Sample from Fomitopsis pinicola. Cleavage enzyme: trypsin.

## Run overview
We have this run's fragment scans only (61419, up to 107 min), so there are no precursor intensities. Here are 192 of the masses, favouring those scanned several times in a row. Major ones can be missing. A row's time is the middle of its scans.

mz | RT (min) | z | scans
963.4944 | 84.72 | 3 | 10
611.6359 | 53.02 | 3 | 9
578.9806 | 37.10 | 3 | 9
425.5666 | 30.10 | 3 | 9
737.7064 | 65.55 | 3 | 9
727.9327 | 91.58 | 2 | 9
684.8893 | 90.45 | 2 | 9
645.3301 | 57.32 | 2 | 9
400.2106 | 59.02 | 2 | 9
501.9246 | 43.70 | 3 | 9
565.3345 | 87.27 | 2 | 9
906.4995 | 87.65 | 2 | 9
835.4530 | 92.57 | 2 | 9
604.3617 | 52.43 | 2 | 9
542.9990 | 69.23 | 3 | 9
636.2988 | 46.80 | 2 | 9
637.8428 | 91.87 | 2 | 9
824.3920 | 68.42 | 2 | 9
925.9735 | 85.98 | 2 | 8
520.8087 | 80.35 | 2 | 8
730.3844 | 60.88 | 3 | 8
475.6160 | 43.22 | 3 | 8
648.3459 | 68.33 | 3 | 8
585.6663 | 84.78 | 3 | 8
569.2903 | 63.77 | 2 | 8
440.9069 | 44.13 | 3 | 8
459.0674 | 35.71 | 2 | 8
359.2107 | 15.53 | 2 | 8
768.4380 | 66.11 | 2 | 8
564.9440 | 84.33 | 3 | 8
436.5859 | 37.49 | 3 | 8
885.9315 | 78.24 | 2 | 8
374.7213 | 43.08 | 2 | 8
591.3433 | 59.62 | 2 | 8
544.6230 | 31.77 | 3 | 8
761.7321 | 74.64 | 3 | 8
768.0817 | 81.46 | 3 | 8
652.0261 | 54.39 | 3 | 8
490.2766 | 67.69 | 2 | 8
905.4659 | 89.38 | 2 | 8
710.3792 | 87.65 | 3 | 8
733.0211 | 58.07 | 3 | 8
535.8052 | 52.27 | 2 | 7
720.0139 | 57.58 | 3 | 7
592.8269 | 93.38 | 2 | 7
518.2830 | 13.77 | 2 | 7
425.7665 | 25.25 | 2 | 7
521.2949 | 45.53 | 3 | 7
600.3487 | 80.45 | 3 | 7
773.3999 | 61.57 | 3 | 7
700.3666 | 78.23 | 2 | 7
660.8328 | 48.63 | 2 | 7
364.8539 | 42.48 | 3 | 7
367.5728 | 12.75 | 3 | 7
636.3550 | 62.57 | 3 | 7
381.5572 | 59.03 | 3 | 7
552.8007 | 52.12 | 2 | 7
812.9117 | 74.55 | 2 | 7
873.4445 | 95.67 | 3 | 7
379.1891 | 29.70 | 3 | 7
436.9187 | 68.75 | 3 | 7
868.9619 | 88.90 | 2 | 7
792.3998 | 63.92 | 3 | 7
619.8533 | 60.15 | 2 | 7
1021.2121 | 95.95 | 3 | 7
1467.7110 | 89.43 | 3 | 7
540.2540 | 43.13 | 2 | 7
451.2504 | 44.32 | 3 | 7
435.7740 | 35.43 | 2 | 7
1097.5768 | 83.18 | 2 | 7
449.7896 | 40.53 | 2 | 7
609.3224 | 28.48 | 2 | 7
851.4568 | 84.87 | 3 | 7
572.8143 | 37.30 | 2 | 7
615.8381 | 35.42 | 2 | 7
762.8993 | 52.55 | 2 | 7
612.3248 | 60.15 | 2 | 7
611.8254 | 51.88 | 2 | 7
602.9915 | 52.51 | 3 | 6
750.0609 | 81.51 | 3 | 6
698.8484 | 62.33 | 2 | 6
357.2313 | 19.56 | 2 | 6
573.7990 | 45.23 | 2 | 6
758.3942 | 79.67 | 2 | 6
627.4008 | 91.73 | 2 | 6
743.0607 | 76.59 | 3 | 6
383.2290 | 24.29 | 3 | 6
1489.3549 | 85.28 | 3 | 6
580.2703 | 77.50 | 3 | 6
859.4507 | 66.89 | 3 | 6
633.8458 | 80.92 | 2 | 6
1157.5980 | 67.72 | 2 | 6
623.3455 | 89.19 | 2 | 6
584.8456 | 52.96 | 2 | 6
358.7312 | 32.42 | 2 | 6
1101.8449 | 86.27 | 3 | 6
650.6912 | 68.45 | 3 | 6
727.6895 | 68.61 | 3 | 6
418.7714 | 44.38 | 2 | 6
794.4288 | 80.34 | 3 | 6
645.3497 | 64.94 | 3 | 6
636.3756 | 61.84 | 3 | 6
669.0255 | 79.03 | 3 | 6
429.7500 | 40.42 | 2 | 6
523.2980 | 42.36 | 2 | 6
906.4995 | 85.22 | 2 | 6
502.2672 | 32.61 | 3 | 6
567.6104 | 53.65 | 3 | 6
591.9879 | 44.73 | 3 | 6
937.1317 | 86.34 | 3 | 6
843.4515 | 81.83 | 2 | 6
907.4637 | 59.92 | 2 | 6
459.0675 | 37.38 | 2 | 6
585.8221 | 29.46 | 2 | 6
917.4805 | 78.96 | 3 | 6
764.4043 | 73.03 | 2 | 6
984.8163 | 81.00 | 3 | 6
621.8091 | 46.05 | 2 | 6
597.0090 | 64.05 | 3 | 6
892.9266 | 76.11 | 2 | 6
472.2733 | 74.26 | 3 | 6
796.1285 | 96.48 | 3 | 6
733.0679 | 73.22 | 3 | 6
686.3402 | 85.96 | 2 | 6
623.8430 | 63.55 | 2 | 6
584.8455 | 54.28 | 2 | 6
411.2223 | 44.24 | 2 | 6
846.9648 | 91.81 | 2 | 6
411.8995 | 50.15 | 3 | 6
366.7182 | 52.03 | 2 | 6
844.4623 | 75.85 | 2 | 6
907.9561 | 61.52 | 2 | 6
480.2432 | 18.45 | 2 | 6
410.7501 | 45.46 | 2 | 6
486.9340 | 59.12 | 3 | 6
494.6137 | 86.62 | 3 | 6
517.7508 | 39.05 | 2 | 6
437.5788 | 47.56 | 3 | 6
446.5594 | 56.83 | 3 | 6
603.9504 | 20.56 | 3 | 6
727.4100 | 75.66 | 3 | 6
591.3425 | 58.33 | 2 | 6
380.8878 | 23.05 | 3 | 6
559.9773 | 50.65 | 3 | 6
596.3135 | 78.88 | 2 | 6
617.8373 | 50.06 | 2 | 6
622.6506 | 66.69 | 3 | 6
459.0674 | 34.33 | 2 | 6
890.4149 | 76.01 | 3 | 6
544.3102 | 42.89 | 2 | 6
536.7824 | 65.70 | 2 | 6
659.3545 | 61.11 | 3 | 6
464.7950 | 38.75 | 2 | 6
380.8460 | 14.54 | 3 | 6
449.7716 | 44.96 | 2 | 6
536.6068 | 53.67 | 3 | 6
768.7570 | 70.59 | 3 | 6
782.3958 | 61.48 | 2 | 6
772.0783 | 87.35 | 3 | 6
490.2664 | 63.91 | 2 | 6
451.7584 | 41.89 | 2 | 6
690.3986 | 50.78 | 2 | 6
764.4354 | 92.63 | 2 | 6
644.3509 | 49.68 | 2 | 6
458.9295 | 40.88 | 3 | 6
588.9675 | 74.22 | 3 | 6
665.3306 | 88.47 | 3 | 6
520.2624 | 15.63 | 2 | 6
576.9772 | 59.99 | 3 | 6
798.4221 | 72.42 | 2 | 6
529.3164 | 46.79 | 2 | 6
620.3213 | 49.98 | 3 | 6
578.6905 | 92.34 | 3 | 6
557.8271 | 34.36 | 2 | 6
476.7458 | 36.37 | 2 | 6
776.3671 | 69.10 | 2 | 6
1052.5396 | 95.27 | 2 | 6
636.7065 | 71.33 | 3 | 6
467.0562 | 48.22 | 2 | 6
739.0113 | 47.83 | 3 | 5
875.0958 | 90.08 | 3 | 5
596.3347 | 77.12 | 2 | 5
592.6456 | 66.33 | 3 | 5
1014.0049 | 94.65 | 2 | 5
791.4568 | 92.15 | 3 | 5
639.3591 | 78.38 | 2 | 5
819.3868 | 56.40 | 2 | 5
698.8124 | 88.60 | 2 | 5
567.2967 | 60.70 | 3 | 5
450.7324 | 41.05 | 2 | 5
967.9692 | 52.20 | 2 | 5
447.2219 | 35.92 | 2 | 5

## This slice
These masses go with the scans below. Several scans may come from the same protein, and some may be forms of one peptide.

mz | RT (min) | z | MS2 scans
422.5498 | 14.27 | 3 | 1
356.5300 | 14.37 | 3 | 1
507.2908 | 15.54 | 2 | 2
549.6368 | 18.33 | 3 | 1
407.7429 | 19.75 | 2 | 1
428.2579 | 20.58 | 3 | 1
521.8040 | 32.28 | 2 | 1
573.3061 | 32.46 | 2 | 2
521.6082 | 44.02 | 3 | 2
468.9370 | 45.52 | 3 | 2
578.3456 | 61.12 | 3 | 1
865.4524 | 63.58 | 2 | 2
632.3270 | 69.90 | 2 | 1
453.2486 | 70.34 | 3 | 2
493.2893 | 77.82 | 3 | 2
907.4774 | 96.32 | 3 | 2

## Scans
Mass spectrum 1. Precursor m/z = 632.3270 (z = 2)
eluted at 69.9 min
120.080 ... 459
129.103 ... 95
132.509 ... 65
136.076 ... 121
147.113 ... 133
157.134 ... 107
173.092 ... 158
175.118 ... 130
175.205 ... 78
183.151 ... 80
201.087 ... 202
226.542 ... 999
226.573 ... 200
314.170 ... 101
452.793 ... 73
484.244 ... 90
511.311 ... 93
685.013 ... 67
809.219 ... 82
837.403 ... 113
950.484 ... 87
Assignment: AELLDAVEFEK, probability 0.90
From: K Homology domain-containing protein (FOMPIDRAFT_1024915, S8FH79, Fomitopsis schrenkii)
Matched peaks: 147.113 y1 +K | 837.403 y7 | 950.484 y8 +L | 201.087 b2 +AE | 314.170 b3 +L | 129.103 y1-H2O | 173.092 a2 | 120.080 imm. F

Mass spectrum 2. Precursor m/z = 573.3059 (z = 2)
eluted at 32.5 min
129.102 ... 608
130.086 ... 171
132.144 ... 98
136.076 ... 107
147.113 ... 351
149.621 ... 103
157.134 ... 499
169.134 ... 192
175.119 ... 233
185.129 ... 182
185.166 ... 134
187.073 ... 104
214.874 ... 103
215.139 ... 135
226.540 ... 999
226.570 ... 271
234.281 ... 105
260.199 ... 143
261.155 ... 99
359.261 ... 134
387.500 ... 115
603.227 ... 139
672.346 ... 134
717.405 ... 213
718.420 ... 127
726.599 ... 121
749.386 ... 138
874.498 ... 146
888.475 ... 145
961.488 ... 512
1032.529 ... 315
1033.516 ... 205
Assignment: LADETQEVLK, probability 0.99
From: K Homology domain-containing protein (FOMPIDRAFT_1024915, S8FH79, Fomitopsis schrenkii)
Matched peaks: 147.113 y1 +K | 260.199 y2 +L | 359.261 y3 +V | 717.405 y6 +TQE | 961.488 y8 +DE | 1032.529 y9 +A | 185.129 b2 +LA | 129.102 y1-H2O | 130.086 y1-NH3 | 157.134 a2

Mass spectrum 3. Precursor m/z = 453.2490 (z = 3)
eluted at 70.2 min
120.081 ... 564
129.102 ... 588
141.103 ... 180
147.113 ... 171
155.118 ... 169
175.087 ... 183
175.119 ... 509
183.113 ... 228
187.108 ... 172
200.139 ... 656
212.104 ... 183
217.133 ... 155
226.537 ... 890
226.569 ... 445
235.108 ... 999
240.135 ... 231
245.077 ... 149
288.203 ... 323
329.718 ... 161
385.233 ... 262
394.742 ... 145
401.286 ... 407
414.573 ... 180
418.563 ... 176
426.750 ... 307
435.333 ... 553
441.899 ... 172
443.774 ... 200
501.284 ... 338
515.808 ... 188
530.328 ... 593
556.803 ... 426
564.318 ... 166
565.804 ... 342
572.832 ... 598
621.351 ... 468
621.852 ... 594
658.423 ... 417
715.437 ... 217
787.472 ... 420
Assignment: NLEDVEKELLR, probability 0.99
From: K Homology domain-containing protein (FOMPIDRAFT_1024915, S8FH79, Fomitopsis schrenkii)
Matched peaks: 175.119 y1 +R | 288.203 y2 +L | 401.286 y3 +L | 530.328 y4 +E | 658.423 y5 +K | 329.718 y5 2+ | 787.472 y6 +E | 443.774 y7 2+ +V | 501.284 y8 2+ +D | 565.804 y9 2+ +E | 385.233 y6-H2O 2+ | 556.803 y9-H2O 2+ | 200.139 a2

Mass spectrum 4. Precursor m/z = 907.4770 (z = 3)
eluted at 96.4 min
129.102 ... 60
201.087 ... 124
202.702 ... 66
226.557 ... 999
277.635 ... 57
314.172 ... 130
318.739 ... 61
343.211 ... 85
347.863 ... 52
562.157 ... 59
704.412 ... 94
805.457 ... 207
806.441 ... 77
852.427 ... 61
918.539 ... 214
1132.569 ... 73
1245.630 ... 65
Assignment: AELLDAVEFEKETNNVITFTIPAR, probability 0.90
From: K Homology domain-containing protein (FOMPIDRAFT_1024915, S8FH79, Fomitopsis schrenkii)
Matched peaks: 343.211 y3 +PAR | 704.412 y6 +FTI | 805.457 y7 +T | 918.539 y8 +I | 201.087 b2 +AE | 314.172 b3 +L | 1245.630 b11

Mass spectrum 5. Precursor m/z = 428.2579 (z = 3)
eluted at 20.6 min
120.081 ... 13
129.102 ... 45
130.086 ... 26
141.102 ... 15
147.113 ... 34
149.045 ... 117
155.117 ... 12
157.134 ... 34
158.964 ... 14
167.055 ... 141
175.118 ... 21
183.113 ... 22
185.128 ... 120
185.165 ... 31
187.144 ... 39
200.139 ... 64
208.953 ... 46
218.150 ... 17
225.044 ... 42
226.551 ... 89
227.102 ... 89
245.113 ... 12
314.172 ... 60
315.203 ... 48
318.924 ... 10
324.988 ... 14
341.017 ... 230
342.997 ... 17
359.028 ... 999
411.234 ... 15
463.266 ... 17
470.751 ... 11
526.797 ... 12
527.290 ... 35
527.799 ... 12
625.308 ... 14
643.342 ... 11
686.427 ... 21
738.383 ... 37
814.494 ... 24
Assignment: IVGAQGAGVNKLR, probability 0.90
From: K Homology domain-containing protein (FOMPIDRAFT_1024915, S8FH79, Fomitopsis schrenkii)
Matched peaks: 175.118 y1 +R | 315.203 y5 2+ | 686.427 y6 +G | 814.494 y8 +GA | 200.139 y3-NH3 2+ | 463.266 y9-NH3 2+ | 527.290 y11-NH3 2+ | 185.165 a2

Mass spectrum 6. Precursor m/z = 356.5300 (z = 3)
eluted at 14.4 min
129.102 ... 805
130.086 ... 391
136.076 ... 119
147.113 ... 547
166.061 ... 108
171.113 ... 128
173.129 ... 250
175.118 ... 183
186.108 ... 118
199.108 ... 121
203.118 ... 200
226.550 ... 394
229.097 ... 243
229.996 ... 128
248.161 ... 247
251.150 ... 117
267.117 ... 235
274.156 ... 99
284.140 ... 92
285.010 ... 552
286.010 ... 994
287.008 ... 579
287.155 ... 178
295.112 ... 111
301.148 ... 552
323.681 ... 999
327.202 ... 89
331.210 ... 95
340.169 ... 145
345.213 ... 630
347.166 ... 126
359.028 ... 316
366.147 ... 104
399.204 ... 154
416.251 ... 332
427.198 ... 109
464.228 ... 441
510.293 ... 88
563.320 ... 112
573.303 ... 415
Assignment: not identified

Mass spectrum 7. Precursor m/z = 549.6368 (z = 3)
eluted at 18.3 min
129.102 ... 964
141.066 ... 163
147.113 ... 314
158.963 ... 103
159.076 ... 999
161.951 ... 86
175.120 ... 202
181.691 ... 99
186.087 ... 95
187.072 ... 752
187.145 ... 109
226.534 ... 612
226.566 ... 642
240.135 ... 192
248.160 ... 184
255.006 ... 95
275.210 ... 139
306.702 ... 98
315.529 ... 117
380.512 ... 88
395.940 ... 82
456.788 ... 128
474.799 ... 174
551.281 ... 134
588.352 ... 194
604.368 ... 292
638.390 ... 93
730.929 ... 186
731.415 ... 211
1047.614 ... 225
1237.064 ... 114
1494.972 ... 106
Assignment: DAADVKTQTITVEKK, probability 0.90
From: K Homology domain-containing protein (FOMPIDRAFT_1024915, S8FH79, Fomitopsis schrenkii)
Matched peaks: 147.113 y1 +K | 275.210 y2 +K | 604.368 y5 +TVE | 1047.614 y9 | 588.352 y10 2+ +K | 730.929 y13 2+ +ADV | 187.072 b2 +DA | 129.102 y1-H2O | 159.076 a2

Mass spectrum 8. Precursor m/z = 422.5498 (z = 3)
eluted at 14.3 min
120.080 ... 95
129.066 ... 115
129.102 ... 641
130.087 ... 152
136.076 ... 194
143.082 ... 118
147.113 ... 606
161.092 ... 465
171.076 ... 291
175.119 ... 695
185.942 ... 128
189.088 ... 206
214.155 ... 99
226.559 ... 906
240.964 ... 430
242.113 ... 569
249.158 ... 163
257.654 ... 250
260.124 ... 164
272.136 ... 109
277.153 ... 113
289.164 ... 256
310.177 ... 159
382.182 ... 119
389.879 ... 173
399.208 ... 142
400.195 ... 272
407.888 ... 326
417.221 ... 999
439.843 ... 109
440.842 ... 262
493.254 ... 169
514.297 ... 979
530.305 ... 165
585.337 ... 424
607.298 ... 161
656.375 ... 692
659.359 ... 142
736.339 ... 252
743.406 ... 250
Assignment: GGQHLNELQNR, probability 0.99
From: K Homology domain-containing protein (FOMPIDRAFT_1024915, S8FH79, Fomitopsis schrenkii)
Matched peaks: 175.119 y1 +R | 289.164 y2 +N | 417.221 y3 +Q | 530.305 y4 +L | 659.359 y5 +E | 493.254 b5 | 607.298 b6 +N | 736.339 b7 +E | 272.136 y2-NH3 | 400.195 y3-NH3
Probably co-isolated: TSAAPIER, charge 2, m/z 422.73; its peaks: 189.088 b2 | 260.124 b3 | 514.297 y4 | 585.337 y5 | 656.375 y6 | 743.406 y7

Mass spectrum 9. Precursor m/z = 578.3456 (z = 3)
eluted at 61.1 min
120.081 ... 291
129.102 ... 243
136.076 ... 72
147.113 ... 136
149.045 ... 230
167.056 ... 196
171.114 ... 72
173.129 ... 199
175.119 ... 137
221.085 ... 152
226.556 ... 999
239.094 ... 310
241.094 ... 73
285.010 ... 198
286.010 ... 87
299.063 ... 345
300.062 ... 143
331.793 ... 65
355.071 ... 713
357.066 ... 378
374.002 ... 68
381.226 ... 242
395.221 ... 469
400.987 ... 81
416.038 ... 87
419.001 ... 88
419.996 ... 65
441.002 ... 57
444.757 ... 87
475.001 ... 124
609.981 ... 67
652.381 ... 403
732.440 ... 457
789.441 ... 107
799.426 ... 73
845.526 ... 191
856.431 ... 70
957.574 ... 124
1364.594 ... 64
Assignment: VRDIPAHVLPFVITR, probability 0.90
From: K Homology domain-containing protein (FOMPIDRAFT_1024915, S8FH79, Fomitopsis schrenkii)
Matched peaks: 175.119 y1 +R | 732.440 y6 | 845.526 y7 +L | 652.381 b6 | 789.441 b7 +H | 395.221 b7 2+ | 444.757 b8 2+ +V | 120.081 b2-NH3 2+

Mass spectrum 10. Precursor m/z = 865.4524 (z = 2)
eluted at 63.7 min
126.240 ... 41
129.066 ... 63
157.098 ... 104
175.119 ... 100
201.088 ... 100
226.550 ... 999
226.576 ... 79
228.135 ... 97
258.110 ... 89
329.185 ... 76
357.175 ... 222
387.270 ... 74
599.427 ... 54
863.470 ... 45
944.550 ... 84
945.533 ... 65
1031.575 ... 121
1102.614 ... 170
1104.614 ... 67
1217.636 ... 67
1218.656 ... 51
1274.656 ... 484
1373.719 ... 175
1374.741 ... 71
Assignment: VGAEVGDASTEDVILVR, probability 0.99
From: K Homology domain-containing protein (FOMPIDRAFT_1024915, S8FH79, Fomitopsis schrenkii)
Matched peaks: 175.119 y1 +R | 387.270 y3 +LV | 599.427 y5 +VI | 944.550 y8 +TED | 1031.575 y9 +S | 1102.614 y10 +A | 1217.636 y11 +D | 1274.656 y12 +G | 1373.719 y13 +V | 157.098 b2 +VG | 228.135 b3 +A | 357.175 b4 +E | 329.185 a4 | 129.066 int. GA | 201.088 int. AE | 258.110 int. GAE

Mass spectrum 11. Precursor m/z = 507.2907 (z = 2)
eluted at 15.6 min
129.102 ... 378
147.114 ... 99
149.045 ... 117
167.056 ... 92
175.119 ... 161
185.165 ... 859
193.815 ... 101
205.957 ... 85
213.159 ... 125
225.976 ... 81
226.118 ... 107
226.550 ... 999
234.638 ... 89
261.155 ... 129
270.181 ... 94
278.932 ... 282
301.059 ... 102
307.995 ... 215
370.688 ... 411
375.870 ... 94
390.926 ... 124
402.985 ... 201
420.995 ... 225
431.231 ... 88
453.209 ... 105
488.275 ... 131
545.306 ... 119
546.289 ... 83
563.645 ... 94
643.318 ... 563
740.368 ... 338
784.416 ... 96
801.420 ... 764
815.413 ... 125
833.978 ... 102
Assignment: IVGAQGAGVNK, probability 0.99
From: K Homology domain-containing protein (FOMPIDRAFT_1024915, S8FH79, Fomitopsis schrenkii)
Matched peaks: 147.114 y1 +K | 261.155 y2 +N | 488.275 y5 +AGV | 545.306 y6 +G | 801.420 y9 +GAQ | 213.159 b2 +IV | 270.181 b3 +G | 129.102 y1-H2O | 185.165 a2

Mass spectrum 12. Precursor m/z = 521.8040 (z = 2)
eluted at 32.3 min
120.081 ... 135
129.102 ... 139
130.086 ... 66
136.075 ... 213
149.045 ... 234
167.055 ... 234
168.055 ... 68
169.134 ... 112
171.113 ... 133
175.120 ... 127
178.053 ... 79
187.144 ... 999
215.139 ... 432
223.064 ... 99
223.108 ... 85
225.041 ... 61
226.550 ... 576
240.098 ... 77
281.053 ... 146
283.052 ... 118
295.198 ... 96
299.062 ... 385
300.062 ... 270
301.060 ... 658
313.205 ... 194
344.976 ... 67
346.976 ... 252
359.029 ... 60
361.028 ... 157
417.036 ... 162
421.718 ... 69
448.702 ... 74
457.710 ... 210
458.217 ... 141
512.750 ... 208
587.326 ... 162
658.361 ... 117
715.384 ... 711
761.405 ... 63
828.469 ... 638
Assignment: TIIGAGGQGLR, probability 0.99
From: K Homology domain-containing protein (FOMPIDRAFT_1024915, S8FH79, Fomitopsis schrenkii)
Matched peaks: 175.120 y1 +R | 587.326 y6 | 658.361 y7 +A | 715.384 y8 +G | 828.469 y9 +I | 215.139 b2 +TI | 187.144 a2

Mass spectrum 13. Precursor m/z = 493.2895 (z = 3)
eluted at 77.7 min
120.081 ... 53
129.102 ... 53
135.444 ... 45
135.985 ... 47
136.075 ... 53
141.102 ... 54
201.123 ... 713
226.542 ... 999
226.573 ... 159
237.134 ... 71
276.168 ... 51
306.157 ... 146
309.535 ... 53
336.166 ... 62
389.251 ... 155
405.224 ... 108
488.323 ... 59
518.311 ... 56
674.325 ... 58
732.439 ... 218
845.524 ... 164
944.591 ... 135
Assignment: DIPAHVLPFVITR, probability 0.99
From: K Homology domain-containing protein (FOMPIDRAFT_1024915, S8FH79, Fomitopsis schrenkii)
Matched peaks: 276.168 y2 +TR | 389.251 y3 +I | 488.323 y4 +V | 732.439 y6 +PF | 845.524 y7 +L | 944.591 y8 +V | 201.123 a2 | 237.134 int. HV | 306.157 int. PAH | 405.224 int. PAHV | 518.311 int. PAHVL | 120.081 imm. F

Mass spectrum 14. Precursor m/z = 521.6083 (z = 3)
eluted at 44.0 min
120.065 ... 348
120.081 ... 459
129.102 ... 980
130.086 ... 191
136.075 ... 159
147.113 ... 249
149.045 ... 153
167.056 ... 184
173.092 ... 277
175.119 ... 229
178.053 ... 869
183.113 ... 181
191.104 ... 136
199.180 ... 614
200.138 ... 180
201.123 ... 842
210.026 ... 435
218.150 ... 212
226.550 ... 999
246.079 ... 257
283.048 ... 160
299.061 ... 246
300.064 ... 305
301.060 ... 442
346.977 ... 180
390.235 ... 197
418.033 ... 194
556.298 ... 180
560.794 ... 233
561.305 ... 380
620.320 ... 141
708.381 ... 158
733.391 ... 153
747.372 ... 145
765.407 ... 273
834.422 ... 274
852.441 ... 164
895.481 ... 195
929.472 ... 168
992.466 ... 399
Assignment: LLTDKGADDIMATAK, probability 0.90
From: K Homology domain-containing protein (FOMPIDRAFT_1024915, S8FH79, Fomitopsis schrenkii)
Matched peaks: 147.113 y1 +K | 218.150 y2 +A | 390.235 y4 +AT | 992.466 y10 | 560.794 y11 2+ +K | 929.472 b9 | 129.102 y1-H2O | 130.086 y1-NH3 | 200.138 y2-H2O | 201.123 y2-NH3 | 199.180 a2

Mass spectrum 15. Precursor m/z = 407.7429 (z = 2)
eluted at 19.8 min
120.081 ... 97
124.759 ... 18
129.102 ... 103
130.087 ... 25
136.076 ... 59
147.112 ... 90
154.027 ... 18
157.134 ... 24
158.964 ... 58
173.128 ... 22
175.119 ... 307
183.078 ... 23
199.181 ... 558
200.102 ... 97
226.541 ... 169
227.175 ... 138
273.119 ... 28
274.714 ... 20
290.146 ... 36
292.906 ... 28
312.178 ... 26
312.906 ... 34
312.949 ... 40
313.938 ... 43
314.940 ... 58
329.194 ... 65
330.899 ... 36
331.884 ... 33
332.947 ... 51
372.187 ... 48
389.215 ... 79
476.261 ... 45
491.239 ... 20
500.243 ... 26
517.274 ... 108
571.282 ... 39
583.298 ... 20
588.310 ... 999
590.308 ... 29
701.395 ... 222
Assignment: ILAQVDR, probability 0.95
From: K Homology domain-containing protein (FOMPIDRAFT_1024915, S8FH79, Fomitopsis schrenkii)
Matched peaks: 175.119 y1 +R | 290.146 y2 +D | 389.215 y3 +V | 517.274 y4 +Q | 588.310 y5 +A | 701.395 y6 +L | 227.175 b2 +IL | 273.119 y2-NH3 | 372.187 y3-NH3 | 500.243 y4-NH3 | 571.282 y5-NH3 | 199.181 a2 | 200.102 int. AQ

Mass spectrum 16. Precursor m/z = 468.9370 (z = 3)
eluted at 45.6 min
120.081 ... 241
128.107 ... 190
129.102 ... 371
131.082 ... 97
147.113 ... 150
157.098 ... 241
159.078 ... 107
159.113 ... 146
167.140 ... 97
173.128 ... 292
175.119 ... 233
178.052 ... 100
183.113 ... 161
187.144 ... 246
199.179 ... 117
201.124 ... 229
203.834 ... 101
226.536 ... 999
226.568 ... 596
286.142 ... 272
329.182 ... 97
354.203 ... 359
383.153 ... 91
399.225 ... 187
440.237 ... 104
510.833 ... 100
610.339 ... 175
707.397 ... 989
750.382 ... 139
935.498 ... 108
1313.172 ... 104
Assignment: VTLGVEVPAVQHR, probability 0.99
From: K Homology domain-containing protein (FOMPIDRAFT_1024915, S8FH79, Fomitopsis schrenkii)
Matched peaks: 175.119 y1 +R | 440.237 y3 +QH | 610.339 y5 +AV | 707.397 y6 +P | 354.203 y6 2+ | 935.498 y8 +EV | 201.124 b2 +VT | 183.113 b2-H2O | 173.128 a2 | 286.142 int. GVE | 399.225 int. LGVE

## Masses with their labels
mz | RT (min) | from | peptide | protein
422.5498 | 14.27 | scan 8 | GGQHLNELQNR | K Homology domain-containing protein (S8FH79)
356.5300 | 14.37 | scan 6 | not assigned | -
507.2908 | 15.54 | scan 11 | IVGAQGAGVNK | K Homology domain-containing protein (S8FH79)
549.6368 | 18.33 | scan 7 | DAADVKTQTITVEKK | K Homology domain-containing protein (S8FH79)
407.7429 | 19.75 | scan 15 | ILAQVDR | K Homology domain-containing protein (S8FH79)
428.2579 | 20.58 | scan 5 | IVGAQGAGVNKLR | K Homology domain-containing protein (S8FH79)
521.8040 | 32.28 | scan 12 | TIIGAGGQGLR | K Homology domain-containing protein (S8FH79)
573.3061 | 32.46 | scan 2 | LADETQEVLK | K Homology domain-containing protein (S8FH79)
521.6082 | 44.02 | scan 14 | LLTDKGADDIMATAK | K Homology domain-containing protein (S8FH79)
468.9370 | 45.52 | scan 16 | VTLGVEVPAVQHR | K Homology domain-containing protein (S8FH79)
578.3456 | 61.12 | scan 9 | VRDIPAHVLPFVITR | K Homology domain-containing protein (S8FH79)
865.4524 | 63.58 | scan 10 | VGAEVGDASTEDVILVR | K Homology domain-containing protein (S8FH79)
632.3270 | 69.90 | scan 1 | AELLDAVEFEK | K Homology domain-containing protein (S8FH79)
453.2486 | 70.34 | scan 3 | NLEDVEKELLR | K Homology domain-containing protein (S8FH79)
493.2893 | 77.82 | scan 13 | DIPAHVLPFVITR | K Homology domain-containing protein (S8FH79)
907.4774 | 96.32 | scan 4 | AELLDAVEFEKETNNVITFTIPAR | K Homology domain-containing protein (S8FH79)

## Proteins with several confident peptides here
- Scans 1, 2, 3, 4, 5, 7, 8, 9, 10, 11, 12, 13, 14, 15 and 16: 15 peptides of K Homology domain-containing protein (FOMPIDRAFT_1024915, S8FH79, Fomitopsis schrenkii). These scans cover residues 263-277, 342-356, 542-552, 556-570, 597-613, 656-668, 717-733, 796-819, 895-905, 963-975 and 981-991 of its 1245 residues.